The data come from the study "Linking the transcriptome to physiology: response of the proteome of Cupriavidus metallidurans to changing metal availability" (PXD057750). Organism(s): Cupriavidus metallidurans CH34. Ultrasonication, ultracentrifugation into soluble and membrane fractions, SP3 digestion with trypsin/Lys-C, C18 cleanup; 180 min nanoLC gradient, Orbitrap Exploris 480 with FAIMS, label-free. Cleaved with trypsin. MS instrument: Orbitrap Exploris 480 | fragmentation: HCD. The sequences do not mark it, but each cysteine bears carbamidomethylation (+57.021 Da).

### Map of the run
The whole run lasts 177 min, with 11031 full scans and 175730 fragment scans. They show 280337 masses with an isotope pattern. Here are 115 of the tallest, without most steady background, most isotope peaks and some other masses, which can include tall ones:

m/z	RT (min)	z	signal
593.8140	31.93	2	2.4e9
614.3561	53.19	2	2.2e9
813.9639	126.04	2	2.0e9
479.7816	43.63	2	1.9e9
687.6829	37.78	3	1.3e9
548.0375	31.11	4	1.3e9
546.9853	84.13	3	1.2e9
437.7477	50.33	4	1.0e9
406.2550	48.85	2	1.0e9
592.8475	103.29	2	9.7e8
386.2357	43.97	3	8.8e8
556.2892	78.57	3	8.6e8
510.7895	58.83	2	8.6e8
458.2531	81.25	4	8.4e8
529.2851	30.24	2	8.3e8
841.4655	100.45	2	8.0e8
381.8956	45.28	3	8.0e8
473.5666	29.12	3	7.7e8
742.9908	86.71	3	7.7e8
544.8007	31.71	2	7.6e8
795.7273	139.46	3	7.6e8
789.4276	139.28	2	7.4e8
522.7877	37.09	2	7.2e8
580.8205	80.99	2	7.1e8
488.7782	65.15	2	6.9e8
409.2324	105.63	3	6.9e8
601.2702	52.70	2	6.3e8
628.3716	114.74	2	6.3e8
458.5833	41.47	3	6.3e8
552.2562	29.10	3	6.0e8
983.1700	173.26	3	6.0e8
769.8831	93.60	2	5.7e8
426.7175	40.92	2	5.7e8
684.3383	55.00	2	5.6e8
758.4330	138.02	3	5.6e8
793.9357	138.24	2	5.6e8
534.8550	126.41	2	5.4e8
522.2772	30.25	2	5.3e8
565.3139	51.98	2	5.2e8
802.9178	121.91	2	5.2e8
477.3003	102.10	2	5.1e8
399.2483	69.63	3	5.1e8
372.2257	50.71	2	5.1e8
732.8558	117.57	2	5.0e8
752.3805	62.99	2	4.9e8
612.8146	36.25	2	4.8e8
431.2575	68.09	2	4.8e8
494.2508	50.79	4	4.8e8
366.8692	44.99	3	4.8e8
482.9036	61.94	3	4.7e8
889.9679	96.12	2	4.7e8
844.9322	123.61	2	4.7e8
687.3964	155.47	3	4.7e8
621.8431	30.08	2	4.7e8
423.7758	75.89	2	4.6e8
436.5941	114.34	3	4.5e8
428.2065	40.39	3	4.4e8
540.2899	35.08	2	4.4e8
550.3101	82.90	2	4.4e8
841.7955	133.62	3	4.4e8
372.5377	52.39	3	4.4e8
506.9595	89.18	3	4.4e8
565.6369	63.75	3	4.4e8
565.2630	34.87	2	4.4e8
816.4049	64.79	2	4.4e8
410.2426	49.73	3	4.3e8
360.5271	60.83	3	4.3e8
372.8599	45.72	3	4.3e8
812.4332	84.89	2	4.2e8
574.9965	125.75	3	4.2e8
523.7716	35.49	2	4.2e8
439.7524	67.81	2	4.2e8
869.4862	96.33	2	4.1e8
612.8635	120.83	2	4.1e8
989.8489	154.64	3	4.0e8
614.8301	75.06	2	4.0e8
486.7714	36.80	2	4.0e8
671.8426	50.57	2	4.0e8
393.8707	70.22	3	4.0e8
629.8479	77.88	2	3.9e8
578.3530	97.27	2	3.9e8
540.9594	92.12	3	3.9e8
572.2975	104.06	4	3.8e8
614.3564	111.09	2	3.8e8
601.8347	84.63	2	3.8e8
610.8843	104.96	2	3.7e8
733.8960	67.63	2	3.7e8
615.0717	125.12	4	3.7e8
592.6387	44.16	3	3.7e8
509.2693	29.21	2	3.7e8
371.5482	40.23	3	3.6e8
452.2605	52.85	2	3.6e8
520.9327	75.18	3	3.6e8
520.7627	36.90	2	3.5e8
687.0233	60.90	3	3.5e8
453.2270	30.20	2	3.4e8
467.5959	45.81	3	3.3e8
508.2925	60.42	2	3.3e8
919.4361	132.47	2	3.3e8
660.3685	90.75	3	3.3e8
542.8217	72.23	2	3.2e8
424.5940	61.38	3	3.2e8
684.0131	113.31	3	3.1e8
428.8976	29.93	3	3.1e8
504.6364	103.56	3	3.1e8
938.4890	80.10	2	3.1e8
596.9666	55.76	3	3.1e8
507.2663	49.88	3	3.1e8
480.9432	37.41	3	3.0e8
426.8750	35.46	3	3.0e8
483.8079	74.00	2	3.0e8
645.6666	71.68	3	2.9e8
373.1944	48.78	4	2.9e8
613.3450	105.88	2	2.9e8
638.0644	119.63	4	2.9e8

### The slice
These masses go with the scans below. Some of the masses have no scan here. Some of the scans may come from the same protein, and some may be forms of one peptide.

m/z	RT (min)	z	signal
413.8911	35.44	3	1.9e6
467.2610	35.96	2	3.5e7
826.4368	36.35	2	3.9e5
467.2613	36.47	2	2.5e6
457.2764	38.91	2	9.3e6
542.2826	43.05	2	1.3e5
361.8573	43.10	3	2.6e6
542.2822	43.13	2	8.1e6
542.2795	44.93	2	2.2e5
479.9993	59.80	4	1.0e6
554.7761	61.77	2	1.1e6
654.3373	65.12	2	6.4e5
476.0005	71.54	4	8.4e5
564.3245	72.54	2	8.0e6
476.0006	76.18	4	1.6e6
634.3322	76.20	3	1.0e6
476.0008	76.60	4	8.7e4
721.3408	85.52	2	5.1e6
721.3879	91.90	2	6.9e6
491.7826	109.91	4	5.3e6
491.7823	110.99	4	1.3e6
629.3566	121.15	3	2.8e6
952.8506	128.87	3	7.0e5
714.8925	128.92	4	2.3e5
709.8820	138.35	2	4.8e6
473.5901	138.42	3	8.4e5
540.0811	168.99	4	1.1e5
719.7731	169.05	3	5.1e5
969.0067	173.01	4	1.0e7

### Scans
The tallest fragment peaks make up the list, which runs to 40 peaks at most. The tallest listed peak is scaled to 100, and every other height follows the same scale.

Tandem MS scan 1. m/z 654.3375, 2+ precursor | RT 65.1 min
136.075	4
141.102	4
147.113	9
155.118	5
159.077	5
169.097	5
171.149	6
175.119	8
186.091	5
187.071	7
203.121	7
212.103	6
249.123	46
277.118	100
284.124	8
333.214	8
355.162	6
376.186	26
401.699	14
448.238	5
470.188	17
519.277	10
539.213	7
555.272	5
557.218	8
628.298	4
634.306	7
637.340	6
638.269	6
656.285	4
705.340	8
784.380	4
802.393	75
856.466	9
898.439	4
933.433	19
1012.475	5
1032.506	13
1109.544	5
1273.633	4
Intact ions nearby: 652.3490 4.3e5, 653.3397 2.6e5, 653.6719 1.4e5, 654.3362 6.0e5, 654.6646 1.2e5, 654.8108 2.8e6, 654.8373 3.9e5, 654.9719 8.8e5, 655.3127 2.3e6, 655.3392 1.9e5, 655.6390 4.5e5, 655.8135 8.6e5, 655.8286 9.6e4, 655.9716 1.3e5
Rank 1: VVPNYN(deam)TMGLAK - 60%
Protein: Enoyl-[acyl-carrier-protein] reductase [NADH] (fabI, Q1LLF0), if the peptide is right
Interpreted peaks: y1 147.113 | y8 898.439 | y9 1012.475 | y10 1109.544 | y10(2+) 555.272 | a2 171.149 | Imm-Y 136.075

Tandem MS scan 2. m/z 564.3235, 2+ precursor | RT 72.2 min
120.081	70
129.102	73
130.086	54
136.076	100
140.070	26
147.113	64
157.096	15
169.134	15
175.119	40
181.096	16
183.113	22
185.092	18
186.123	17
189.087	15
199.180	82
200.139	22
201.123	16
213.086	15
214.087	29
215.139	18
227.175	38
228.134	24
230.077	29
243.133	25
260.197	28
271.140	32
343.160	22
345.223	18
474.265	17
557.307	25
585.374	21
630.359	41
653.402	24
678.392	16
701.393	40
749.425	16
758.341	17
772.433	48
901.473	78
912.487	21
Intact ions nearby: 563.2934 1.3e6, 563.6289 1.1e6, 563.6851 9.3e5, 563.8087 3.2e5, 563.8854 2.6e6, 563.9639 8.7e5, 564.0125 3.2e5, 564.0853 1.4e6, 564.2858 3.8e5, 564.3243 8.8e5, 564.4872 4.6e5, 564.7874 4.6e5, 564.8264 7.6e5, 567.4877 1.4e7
Rank 1: LLEAAGVELGR - 99%
Protein: Transcriptional regulator, GntR family (Rmet_5870, Q1LAU7)
Interpreted peaks: y1 175.119 | y3 345.223 | y4 474.265 | y6 630.359 | y7 701.393 | y8 772.433 | y9 901.473 | b2 227.175 | a2 199.180 | AGV internal 228.134

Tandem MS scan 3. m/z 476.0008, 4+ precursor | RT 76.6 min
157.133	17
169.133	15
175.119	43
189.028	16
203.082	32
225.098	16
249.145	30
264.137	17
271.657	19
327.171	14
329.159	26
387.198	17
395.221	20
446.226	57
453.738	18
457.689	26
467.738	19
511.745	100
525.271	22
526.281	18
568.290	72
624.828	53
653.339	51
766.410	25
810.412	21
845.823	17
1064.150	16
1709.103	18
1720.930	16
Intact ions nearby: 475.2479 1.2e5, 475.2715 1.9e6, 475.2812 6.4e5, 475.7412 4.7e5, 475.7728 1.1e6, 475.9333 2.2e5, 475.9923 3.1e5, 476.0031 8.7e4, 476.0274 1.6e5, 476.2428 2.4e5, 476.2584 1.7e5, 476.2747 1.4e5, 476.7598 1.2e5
Rank 1: N(deam)GRPVQLLMGQYRPDR - 95%
Protein: Transcriptional regulator, GntR family (Rmet_5870, Q1LAU7)
Interpreted peaks: y1 175.119 | y3 387.198 | y7(2+) 446.226 | y8(2+) 511.745 | y9(2+) 568.290 | y10(2+) 624.828 | b3 329.159 | b5 525.271 | b6 653.339 | b6(2+) 327.171 | b7 766.410 | y4-17 526.281

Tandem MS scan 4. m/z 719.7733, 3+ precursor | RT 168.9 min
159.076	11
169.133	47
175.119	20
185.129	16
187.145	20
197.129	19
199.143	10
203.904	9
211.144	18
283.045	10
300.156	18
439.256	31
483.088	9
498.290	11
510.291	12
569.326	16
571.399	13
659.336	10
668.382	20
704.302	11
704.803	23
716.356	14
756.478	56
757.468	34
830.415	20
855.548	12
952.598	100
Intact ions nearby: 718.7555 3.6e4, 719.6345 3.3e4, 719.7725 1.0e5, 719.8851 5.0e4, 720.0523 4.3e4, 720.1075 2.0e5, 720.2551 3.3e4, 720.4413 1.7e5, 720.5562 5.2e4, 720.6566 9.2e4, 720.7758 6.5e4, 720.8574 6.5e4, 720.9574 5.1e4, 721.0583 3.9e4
Rank 1: LADVVVAPLLDVPVGGALLAVR - 90%
Protein: Transcriptional regulator, GntR family (Rmet_5870, Q1LAU7)
Interpreted peaks: y1 175.119 | y5 571.399 | y8 756.478 | y9 855.548 | y10 952.598 | b2 185.129 | b3 300.156 | b5 498.290 | VP-28 internal 169.133 | VP internal 197.129 | VV internal 199.143 | PL internal 211.144 | PLLD internal 439.256

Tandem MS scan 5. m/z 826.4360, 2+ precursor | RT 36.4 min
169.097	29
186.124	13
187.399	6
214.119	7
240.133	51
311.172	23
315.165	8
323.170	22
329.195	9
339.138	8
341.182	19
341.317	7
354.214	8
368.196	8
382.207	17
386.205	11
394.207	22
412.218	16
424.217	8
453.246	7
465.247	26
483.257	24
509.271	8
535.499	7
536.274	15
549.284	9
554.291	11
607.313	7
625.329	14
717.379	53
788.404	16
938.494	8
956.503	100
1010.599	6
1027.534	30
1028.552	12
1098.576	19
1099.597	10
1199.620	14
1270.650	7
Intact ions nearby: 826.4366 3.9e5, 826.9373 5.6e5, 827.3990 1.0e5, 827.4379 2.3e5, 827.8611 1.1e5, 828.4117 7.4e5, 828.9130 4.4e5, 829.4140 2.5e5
Rank 1: AAAPAATAAPAAPATATEK - 99%
Protein: DUF3761 domain-containing protein (Rmet_5664, Q1LBF3)
Interpreted peaks: y5 549.284 | y7 717.379 | y8 788.404 | y10 956.503 | y11 1027.534 | y12 1098.576 | y13 1199.620 | y14 1270.650 | b3 214.119 | b4 311.172 | b5 382.207 | b6 453.246 | b7 554.291 | b8 625.329 | y10-18 938.494 | b7-18 536.274 | b8-18 607.313 | a3 186.124 | a5 354.214 | AP internal 169.097 | AAP internal 240.133 | AATA internal 315.165 | PAAT internal 341.182 | PAATA internal 412.218 | PAATAA internal 483.257 | PAAPAT internal 509.271

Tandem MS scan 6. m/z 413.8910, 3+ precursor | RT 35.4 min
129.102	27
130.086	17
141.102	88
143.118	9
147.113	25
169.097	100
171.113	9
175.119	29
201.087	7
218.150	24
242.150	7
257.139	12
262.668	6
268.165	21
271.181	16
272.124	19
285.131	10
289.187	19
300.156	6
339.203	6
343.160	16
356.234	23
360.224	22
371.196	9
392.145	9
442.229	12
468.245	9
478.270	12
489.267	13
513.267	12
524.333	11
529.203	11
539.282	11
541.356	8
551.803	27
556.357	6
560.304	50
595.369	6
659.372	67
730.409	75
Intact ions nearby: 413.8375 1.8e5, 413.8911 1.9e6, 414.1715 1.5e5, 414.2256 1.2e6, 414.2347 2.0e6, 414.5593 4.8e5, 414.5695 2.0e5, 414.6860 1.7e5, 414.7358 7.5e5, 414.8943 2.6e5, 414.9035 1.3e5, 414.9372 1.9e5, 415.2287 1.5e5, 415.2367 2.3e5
Rank 1: HFEDVAPIRR - 99%
Protein: Enoyl-[acyl-carrier-protein] reductase [NADH] (fabI, Q1LLF0)
Interpreted peaks: y1 175.119 | y4 541.356 | y4(2+) 271.181 | y6(2+) 356.234 | y8(2+) 478.270 | y9(2+) 551.803 | b2 285.131 | b4 529.203 | y4-17 524.333 | y4-17(2+) 262.668 | y5-17 595.369 | a2 257.139

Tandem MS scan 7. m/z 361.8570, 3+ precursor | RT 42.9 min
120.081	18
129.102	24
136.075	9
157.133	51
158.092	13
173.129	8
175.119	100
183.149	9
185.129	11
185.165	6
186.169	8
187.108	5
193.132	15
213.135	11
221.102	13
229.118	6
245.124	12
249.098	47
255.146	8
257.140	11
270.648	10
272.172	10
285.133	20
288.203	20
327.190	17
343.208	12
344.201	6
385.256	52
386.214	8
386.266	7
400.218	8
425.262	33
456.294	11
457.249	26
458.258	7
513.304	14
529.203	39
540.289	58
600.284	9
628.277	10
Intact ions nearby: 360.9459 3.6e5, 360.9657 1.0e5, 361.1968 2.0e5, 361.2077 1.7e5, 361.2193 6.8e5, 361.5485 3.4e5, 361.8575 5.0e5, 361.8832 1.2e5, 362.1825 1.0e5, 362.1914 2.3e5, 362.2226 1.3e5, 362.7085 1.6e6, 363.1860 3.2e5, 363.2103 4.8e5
Against scan 6, this peptide measures about 156.10 Da lighter. Recurring here: that scan's b2, b4 and y1. Moved by the same mass, divided by the ion's charge: scan 6's y4 to 385.256 (y3 here), y4(2+) to 193.132 (y3(2+) here), y8(2+) to 400.218 (y7(2+) here).
Rank 1: HFEDVAPIR - 99%
Protein: Enoyl-[acyl-carrier-protein] reductase [NADH] (fabI, Q1LLF0)
Interpreted peaks: y1 175.119 | y2 288.203 | y3 385.256 | y3(2+) 193.132 | y4 456.294 | y7(2+) 400.218 | b2 285.133 | b4 529.203 | b5 628.277 | y1-17 158.092 | a2 257.140 | Imm-F 120.081

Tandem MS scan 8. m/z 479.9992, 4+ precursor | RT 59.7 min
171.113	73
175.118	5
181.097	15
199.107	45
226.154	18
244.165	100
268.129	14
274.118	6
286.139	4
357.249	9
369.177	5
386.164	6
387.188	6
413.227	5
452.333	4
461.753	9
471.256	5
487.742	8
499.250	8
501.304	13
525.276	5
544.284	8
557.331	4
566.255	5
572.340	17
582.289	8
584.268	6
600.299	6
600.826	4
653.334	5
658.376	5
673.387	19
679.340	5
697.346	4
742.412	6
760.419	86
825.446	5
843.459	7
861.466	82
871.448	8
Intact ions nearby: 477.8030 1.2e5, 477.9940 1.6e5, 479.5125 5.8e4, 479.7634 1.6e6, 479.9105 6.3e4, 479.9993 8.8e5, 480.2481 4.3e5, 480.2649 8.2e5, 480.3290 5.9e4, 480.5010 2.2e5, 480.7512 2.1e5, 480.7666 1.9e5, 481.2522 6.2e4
Rank 1: unidentified

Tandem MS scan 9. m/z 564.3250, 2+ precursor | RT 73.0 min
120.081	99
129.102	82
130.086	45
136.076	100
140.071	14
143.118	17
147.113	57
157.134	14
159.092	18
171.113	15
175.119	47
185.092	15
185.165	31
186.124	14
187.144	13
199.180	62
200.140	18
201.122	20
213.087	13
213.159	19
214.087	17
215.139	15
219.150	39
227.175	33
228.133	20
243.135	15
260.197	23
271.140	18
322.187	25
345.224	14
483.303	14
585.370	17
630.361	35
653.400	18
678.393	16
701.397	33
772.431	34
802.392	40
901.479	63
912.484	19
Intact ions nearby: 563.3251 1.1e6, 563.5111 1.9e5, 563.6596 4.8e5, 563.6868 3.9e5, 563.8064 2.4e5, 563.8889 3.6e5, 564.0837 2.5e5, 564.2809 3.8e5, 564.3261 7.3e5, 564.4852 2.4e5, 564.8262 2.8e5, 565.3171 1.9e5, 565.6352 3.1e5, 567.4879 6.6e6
Same precursor as scan 2. The peaks in common include that scan's b2, y1, y3, y6, y7, y8 and y9.
Rank 1: LLEAAGVELGR - 99%
Protein: Transcriptional regulator, GntR family (Rmet_5870, Q1LAU7)
Interpreted peaks: y1 175.119 | y3 345.224 | y6 630.361 | y7 701.397 | y8 772.431 | y9 901.479 | b2 227.175 | a2 199.180 | AGV internal 228.133

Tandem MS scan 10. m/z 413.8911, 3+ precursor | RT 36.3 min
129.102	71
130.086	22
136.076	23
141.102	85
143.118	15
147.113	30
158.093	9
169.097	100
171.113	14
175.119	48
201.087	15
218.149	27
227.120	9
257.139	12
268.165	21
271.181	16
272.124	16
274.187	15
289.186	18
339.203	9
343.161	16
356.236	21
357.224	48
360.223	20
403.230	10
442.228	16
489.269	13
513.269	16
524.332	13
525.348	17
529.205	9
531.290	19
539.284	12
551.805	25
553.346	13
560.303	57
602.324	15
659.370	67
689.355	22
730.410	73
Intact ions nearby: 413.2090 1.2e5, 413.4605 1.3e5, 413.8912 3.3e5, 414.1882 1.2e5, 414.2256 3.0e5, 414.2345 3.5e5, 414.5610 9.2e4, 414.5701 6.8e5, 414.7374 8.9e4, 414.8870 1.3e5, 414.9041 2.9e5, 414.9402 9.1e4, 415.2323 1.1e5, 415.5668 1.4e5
The same precursor as scan 6. Shared peaks include scan 6's b4, y1, y4(2+), y6(2+) and y9(2+).
Rank 1: HFEDVAPIRR - 90%
Protein: Enoyl-[acyl-carrier-protein] reductase [NADH] (fabI, Q1LLF0)
Interpreted peaks: y1 175.119 | y4(2+) 271.181 | y6(2+) 356.236 | y9(2+) 551.805 | b4 529.205 | y1-17 158.093 | y4-17 524.332 | a2 257.139

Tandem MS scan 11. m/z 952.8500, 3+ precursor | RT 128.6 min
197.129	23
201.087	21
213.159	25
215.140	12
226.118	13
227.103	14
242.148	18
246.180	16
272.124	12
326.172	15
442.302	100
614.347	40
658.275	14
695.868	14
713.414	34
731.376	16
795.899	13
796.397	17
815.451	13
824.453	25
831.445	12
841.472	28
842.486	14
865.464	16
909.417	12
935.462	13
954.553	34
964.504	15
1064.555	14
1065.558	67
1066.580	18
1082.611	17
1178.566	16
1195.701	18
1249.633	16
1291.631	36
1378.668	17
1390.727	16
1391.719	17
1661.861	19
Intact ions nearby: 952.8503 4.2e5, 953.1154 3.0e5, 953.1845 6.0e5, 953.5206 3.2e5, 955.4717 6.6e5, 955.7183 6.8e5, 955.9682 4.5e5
Rank 1: VISIDEVHATPEVAEALQIQVGDPVVK - 99%
Protein: Transcriptional regulator, GntR family (Rmet_5870, Q1LAU7)
Interpreted peaks: y2 246.180 | y4 442.302 | y6 614.347 | y7 713.414 | y8 841.472 | y9 954.553 | y10 1082.611 | y11 1195.701 | b2 213.159 | b9 964.504 | b10 1065.558 | b12 1291.631 | b13 1390.727 | b13(2+) 695.868 | b14(2+) 731.376 | b15(2+) 795.899 | b16 1661.861 | y8-17 824.453 | PV internal 197.129 | AE internal 201.087 | PE internal 227.103 | LQ internal 242.148 | AEA internal 272.124 | PEV internal 326.172 | b15(2+) iso1 796.397 | b13 iso1 1391.719

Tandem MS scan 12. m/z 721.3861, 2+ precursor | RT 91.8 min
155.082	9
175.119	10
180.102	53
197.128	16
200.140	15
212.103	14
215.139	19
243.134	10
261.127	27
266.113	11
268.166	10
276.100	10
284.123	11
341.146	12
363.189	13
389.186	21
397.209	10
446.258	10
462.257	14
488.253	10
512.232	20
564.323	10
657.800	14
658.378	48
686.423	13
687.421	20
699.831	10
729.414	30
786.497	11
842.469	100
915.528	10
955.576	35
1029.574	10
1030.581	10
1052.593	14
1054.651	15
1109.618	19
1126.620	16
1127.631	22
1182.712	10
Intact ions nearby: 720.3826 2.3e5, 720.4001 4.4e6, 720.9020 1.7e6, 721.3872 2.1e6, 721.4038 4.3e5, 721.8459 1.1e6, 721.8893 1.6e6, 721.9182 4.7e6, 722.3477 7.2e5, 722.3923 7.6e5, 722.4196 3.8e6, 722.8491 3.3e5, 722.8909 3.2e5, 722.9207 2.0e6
Rank 1: FGQGPLPGEIDLAK - 90%
Protein: Transcriptional regulator, GntR family (Rmet_5870, Q1LAU7)
Interpreted peaks: y4 446.258 | y8 842.469 | y10 1052.593 | y11 1109.618 | y2-18 200.140
Probably mixed in: LM(ox)QVLLAPVVSEK/2 at m/z 721.92, with b2 261.127 | y3 363.189 | b3 389.186 | y4 462.257 | b4 488.253 | y6 658.378 | y7 729.414 | y9 955.576 | y10 1054.651 | y11 1182.712

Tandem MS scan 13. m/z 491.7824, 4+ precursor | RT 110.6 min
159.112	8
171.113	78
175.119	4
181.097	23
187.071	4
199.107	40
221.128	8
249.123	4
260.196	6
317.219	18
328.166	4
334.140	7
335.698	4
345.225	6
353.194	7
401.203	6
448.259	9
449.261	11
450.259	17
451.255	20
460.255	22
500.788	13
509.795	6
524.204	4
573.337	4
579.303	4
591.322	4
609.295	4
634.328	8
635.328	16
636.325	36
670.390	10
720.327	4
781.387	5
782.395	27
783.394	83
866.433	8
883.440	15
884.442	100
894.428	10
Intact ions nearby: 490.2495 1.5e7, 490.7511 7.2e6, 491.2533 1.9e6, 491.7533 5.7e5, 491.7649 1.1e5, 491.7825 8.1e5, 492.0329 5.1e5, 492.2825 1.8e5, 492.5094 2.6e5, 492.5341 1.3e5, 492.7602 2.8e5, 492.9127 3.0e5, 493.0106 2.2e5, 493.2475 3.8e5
Rank 1: NRPLSHITVYLPIDLGR - 99%
Protein: Transcriptional regulator, GntR family (Rmet_5870, Q1LAU7)
Interpreted peaks: y1 175.119 | y3 345.225 | y4 460.255 | y5 573.337 | y6 670.390 | y6(2+) 335.698 | b6(2+) 353.194 | b9(2+) 509.795 | b10(2+) 591.322 | b8-18(2+) 451.255 | b9-18(2+) 500.788

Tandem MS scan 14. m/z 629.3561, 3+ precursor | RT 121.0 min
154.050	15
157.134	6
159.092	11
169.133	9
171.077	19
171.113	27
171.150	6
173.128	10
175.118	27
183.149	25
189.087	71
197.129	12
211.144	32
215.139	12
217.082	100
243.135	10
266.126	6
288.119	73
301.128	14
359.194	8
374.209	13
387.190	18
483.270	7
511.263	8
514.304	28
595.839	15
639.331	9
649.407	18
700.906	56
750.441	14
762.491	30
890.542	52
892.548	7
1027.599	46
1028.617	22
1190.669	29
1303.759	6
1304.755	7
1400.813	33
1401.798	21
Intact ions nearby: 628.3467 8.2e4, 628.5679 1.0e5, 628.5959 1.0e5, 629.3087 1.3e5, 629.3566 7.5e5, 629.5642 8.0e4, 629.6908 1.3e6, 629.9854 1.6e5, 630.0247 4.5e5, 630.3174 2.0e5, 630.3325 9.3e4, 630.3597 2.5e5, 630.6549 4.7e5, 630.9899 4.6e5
Rank 1: SEAVVPLYHQIYVVLR - 99%
Protein: Transcriptional regulator, GntR family (Rmet_5870, Q1LAU7)
Interpreted peaks: y1 175.118 | y5 649.407 | y6 762.491 | y7 890.542 | y8 1027.599 | y8(2+) 514.304 | y9 1190.669 | y9(2+) 595.839 | y10 1303.759 | y11 1400.813 | y11(2+) 700.906 | y12(2+) 750.441 | b2 217.082 | b3 288.119 | b4 387.190 | a2 189.087 | a4 359.194 | VP-28 internal 169.133 | AV internal 171.113 | PL-28 internal 183.149 | VP internal 197.129 | PL internal 211.144 | HQ internal 266.126 | YH internal 301.128 | PLY internal 374.209 | PLYH internal 511.263 | y10 iso1 1304.755

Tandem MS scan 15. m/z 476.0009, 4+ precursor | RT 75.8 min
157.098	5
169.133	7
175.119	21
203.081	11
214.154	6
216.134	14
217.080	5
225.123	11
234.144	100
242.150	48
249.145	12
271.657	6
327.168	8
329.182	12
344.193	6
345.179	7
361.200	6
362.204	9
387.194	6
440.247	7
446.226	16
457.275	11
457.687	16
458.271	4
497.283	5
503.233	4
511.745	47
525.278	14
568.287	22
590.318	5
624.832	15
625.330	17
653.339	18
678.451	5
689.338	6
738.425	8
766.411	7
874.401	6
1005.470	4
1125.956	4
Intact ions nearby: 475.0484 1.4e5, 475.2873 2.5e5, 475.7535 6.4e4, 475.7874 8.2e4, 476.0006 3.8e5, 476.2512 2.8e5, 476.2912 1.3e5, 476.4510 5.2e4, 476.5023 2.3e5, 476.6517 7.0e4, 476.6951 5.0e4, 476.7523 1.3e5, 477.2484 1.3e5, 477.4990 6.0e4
The same precursor as scan 3. Shared peaks include that scan's b6(2+), b7, y1, y3, y7(2+), y8(2+), y9(2+) and y10(2+).
Rank 1: N(deam)GRPVQLLMGQYRPDR - 90%
Protein: Transcriptional regulator, GntR family (Rmet_5870, Q1LAU7)
Interpreted peaks: y1 175.119 | y3 387.194 | y7(2+) 446.226 | y8(2+) 511.745 | y9(2+) 568.287 | y10(2+) 624.832 | b5 525.278 | b6 653.339 | b6(2+) 327.168 | b7 766.411 | b8(2+) 440.247 | y5-17 689.338 | y5-17(2+) 345.179 | y7-17 874.401 | y8-17 1005.470 | y8-17(2+) 503.233 | a5 497.283 | a7 738.425 | y10(2+) iso1 625.330

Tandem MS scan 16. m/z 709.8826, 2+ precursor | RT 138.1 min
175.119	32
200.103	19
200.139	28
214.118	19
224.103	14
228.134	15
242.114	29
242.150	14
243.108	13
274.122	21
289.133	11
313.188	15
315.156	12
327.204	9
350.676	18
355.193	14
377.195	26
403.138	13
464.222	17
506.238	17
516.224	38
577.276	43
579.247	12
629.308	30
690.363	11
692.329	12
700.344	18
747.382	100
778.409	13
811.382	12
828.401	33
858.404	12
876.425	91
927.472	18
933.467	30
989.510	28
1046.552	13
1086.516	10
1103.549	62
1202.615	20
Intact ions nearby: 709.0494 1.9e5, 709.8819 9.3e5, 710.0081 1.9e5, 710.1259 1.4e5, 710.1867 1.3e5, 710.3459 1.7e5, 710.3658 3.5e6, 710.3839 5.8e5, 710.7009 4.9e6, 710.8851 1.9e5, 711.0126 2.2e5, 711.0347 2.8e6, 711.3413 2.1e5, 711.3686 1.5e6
Rank 1: ATSLLGAIIDMGEK - 90%
Protein: Transcriptional regulator, GntR family (Rmet_5870, Q1LAU7)
Interpreted peaks: y4 464.222 | y5 579.247 | y6 692.329 | y9 933.467 | y10 1046.552 | b3-18 242.114 | b4-18 355.193
Probably mixed in: LCNQIAQVVNIEGIAEAMR/3 at m/z 710.37, with y1 175.119 | b2 274.122 | y3 377.195 | y4 506.238 | b4 516.224 | y5 577.276 | b5 629.308 | y6 690.363 | b6 700.344 | y7 747.382 | b7 828.401 | y8 876.425 | b8 927.472 | y9 989.510 | y10 1103.549 | y11 1202.615

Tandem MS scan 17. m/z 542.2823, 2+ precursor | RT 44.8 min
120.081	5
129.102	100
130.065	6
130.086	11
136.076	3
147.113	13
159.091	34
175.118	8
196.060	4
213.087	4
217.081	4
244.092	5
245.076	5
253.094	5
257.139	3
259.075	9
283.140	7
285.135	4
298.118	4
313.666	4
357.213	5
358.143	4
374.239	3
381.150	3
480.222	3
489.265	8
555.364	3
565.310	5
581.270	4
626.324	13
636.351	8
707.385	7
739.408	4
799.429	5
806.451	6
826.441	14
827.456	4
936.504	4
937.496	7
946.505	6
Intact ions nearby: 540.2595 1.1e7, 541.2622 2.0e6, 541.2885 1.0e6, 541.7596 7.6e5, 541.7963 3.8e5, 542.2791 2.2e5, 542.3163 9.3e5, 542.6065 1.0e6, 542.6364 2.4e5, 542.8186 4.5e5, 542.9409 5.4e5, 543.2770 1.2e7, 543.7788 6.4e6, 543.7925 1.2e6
Rank 1: HFEDVAPIR - 90%
Protein: Enoyl-[acyl-carrier-protein] reductase [NADH] (fabI, Q1LLF0)
Interpreted peaks: y1 175.118 | y5 555.364 | y7 799.429 | y8 946.505 | b2 285.135 | a2 257.139 | Imm-F 120.081

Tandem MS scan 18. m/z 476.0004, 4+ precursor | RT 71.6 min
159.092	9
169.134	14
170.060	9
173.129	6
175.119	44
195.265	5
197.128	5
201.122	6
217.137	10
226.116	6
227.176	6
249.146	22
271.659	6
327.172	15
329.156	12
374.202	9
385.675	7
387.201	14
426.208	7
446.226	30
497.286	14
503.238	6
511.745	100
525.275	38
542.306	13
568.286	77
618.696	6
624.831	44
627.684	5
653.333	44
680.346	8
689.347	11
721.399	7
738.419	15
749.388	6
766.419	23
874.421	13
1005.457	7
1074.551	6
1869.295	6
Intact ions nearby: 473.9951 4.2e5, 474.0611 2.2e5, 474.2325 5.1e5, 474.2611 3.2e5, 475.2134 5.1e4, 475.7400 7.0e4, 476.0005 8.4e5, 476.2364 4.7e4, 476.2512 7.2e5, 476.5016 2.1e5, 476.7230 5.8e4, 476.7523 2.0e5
Same precursor as scan 3, but 5 min earlier. Shared peaks include scan 3's b6(2+), b7, y1, y3, y7(2+), y8(2+), y9(2+) and y10(2+).
Rank 1: N(deam)GRPVQLLMGQYRPDR - 95%
Protein: Transcriptional regulator, GntR family (Rmet_5870, Q1LAU7)
Interpreted peaks: y1 175.119 | y3 387.201 | y7(2+) 446.226 | y8(2+) 511.745 | y9(2+) 568.286 | y10(2+) 624.831 | b3 329.156 | b4 426.208 | b5 525.275 | b6 653.333 | b6(2+) 327.172 | b7 766.419 | y7-17 874.421 | y8-17 1005.457 | y8-17(2+) 503.238 | y11-17(2+) 680.346 | b7-17 749.388 | a5 497.286 | a7 738.419 | PV-28 internal 169.134 | PV internal 197.128 | LL internal 227.176

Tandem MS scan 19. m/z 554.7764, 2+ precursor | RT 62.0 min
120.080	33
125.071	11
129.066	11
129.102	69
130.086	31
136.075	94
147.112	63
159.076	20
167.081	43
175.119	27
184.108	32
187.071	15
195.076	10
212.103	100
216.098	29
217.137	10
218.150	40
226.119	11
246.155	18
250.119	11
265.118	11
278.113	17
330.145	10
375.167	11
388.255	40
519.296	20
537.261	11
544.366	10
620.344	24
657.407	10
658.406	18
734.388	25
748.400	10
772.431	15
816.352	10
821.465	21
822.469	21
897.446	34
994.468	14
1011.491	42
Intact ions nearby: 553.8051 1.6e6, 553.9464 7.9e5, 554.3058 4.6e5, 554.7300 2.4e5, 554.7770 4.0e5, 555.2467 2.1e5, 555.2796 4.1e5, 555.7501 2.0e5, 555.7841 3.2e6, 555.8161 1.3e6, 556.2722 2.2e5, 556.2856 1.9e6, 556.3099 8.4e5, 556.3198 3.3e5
Rank 1: PNYNTMGLAK - 99%
Protein: Enoyl-[acyl-carrier-protein] reductase [NADH] (fabI, Q1LLF0)
Interpreted peaks: y1 147.112 | y2 218.150 | y4 388.255 | y5 519.296 | y6 620.344 | y7 734.388 | y8 897.446 | y9 1011.491 | b2 212.103 | b3 375.167 | y1-18 129.102 | y1-17 130.086 | y9-17 994.468 | b2-17 195.076 | a2 184.108 | NT internal 216.098 | NY-28 internal 250.119 | NY internal 278.113 | Imm-Y 136.075

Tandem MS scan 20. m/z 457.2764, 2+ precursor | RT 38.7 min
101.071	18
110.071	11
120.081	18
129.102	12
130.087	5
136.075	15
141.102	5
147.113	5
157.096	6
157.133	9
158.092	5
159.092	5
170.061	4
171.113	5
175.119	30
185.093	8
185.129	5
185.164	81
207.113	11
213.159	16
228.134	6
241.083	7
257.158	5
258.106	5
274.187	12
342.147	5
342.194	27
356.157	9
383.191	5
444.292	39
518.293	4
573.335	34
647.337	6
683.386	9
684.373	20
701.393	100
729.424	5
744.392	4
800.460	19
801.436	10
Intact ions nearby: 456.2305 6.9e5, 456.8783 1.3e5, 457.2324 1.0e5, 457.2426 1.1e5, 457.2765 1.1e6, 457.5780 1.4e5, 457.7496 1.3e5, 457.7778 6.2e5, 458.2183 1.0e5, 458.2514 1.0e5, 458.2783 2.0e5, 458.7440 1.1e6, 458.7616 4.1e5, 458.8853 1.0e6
Rank 1: LVQEGLVR - 98%
Protein: Transcriptional regulator, GntR family (Rmet_5870, Q1LAU7)
Interpreted peaks: y1 175.119 | y2 274.187 | y4 444.292 | y5 573.335 | y6 701.393 | y7 800.460 | b2 213.159 | y1-17 158.092 | y2-17 257.158 | y6-18 683.386 | y6-17 684.373 | y6-18(2+) 342.194 | a2 185.164 | GL internal 171.113 | VQ internal 228.134 | QE internal 258.106 | Imm-Q 101.071

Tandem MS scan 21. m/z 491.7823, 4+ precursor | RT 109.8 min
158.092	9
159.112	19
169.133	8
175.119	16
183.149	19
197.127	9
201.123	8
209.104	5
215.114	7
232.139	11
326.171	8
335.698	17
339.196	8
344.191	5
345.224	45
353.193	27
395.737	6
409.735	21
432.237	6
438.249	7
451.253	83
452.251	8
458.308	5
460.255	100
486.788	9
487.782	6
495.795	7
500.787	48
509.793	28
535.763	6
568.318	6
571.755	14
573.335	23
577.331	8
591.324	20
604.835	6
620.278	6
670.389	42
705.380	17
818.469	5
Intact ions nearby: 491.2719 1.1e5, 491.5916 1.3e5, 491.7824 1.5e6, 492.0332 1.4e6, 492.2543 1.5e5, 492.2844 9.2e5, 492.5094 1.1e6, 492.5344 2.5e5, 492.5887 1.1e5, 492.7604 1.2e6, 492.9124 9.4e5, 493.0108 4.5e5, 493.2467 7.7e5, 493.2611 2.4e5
Same precursor as scan 13. Shared peaks include scan 13's b9(2+), b10(2+), y1, y3, y4, y5, y6 and y6(2+).
Rank 1: NRPLSHITVYLPIDLGR - 99%
Protein: Transcriptional regulator, GntR family (Rmet_5870, Q1LAU7)
Interpreted peaks: y1 175.119 | y2 232.139 | y3 345.224 | y4 460.255 | y5 573.335 | y6 670.389 | y6(2+) 335.698 | b5 568.318 | b6 705.380 | b6(2+) 353.193 | b7 818.469 | b7(2+) 409.735 | b9(2+) 509.793 | b10(2+) 591.324 | y1-17 158.092 | y2-17 215.114 | b6-18(2+) 344.191 | b8-18(2+) 451.253 | b9-18(2+) 500.787 | LS internal 201.123 | PID internal 326.171

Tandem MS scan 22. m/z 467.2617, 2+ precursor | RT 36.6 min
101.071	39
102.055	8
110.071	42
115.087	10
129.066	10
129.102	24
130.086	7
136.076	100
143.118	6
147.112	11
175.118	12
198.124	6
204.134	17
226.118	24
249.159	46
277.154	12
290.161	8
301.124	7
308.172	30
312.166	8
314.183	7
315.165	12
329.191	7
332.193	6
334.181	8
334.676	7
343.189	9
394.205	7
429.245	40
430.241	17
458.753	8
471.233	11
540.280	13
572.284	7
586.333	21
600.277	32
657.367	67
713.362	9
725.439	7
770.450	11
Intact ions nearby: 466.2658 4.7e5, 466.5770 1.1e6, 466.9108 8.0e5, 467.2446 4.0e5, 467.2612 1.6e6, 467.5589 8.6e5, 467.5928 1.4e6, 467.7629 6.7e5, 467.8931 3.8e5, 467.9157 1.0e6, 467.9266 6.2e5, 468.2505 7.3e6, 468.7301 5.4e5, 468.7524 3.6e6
Rank 1: YLASAVGPR - 80%; alternatively YLAVASPGR - 20%
Different peptides fit this precursor.
Protein: Enoyl-[acyl-carrier-protein] reductase [NADH] (fabI, Q1LLF0), if the peptide is right
Interpreted peaks, assuming the first: y1 175.118 | y3 329.191 | y6 586.333 | y7 657.367 | y8 770.450 | b2 277.154 | y3-17 312.166 | a2 249.159 | SAVG internal 315.165 | Imm-Y 136.076

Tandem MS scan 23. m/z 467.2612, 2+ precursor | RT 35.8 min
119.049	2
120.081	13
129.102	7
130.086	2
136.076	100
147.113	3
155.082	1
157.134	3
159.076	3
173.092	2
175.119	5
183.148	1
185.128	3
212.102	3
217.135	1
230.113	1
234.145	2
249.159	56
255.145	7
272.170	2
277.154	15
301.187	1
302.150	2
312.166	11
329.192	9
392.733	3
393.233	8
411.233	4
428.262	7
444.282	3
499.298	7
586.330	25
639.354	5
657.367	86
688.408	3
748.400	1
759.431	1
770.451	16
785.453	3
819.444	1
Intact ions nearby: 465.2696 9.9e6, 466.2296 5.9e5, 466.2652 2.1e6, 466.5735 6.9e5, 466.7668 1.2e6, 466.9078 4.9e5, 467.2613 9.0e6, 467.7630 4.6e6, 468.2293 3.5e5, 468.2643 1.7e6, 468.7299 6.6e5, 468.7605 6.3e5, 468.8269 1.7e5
Rank 1: YLASAVGPR - 99%
Protein: Enoyl-[acyl-carrier-protein] reductase [NADH] (fabI, Q1LLF0)
Interpreted peaks: y1 175.119 | y2 272.170 | y3 329.192 | y4 428.262 | y5 499.298 | y6 586.330 | y7 657.367 | y8 770.451 | b2 277.154 | y2-17 255.145 | y3-17 312.166 | y4-17 411.233 | y7-18 639.354 | a2 249.159 | GP internal 155.082 | LA-28 internal 157.134 | AS internal 159.076 | LA internal 185.128 | ASA-18 internal 212.102 | ASA internal 230.113 | Imm-Y 136.076

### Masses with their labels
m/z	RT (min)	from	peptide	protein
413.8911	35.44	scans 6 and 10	HFEDVAPIRR	fabI
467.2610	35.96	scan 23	YLASAVGPR	fabI
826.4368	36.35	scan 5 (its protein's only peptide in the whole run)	AAAPAATAAPAAPATATEK	DUF3761 domain-containing protein (Q1LBF3) (rests on one peptide)
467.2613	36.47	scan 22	YLASAVGPR (uncertain)	fabI, if the peptide is right
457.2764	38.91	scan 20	LVQEGLVR	Transcriptional regulator, GntR family (Q1LAU7)
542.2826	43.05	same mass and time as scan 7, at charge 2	HFEDVAPIR	fabI
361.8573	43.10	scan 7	HFEDVAPIR	fabI
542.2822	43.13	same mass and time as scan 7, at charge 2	HFEDVAPIR	fabI
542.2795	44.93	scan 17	HFEDVAPIR	fabI
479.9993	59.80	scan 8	unassigned	-
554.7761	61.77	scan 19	PNYNTMGLAK	fabI
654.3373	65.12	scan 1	VVPNYN(deam)TMGLAK (uncertain)	fabI, if the peptide is right
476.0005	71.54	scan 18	N(deam)GRPVQLLMGQYRPDR	Transcriptional regulator, GntR family (Q1LAU7)
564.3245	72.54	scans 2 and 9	LLEAAGVELGR	Transcriptional regulator, GntR family (Q1LAU7)
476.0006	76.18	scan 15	N(deam)GRPVQLLMGQYRPDR	Transcriptional regulator, GntR family (Q1LAU7)
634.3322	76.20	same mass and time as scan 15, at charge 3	N(deam)GRPVQLLMGQYRPDR	Transcriptional regulator, GntR family (Q1LAU7)
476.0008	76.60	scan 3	N(deam)GRPVQLLMGQYRPDR	Transcriptional regulator, GntR family (Q1LAU7)
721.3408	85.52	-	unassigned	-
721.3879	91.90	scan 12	FGQGPLPGEIDLAK	Transcriptional regulator, GntR family (Q1LAU7)
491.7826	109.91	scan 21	NRPLSHITVYLPIDLGR	Transcriptional regulator, GntR family (Q1LAU7)
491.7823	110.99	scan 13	NRPLSHITVYLPIDLGR	Transcriptional regulator, GntR family (Q1LAU7)
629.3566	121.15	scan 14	SEAVVPLYHQIYVVLR	Transcriptional regulator, GntR family (Q1LAU7)
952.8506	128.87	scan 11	VISIDEVHATPEVAEALQIQVGDPVVK	Transcriptional regulator, GntR family (Q1LAU7)
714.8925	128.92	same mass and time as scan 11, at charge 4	VISIDEVHATPEVAEALQIQVGDPVVK	Transcriptional regulator, GntR family (Q1LAU7)
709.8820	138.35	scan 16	ATSLLGAIIDMGEK	Transcriptional regulator, GntR family (Q1LAU7)
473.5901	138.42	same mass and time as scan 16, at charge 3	ATSLLGAIIDMGEK	Transcriptional regulator, GntR family (Q1LAU7)
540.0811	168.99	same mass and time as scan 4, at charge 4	LADVVVAPLLDVPVGGALLAVR	Transcriptional regulator, GntR family (Q1LAU7)
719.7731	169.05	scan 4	LADVVVAPLLDVPVGGALLAVR	Transcriptional regulator, GntR family (Q1LAU7)
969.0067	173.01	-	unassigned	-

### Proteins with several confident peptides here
- Scans 2, 3, 4, 9, 11, 12, 13, 14, 15, 16, 18, 20 and 21: 9 peptides of Transcriptional regulator, GntR family (Rmet_5870, Q1LAU7). These scans cover residues 2-17, 25-38, 54-61, 84-97, 102-128, 137-153, 168-178, 187-208 and 215-230 of its 260 residues.
- Scans 6, 7, 10, 17, 19 and 23: 4 peptides of Enoyl-[acyl-carrier-protein] reductase [NADH] (fabI, Q1LLF0). These scans cover residues 154-163, 172-180 and 209-218 of its 260 residues. Scans 1 and 22 may belong here too.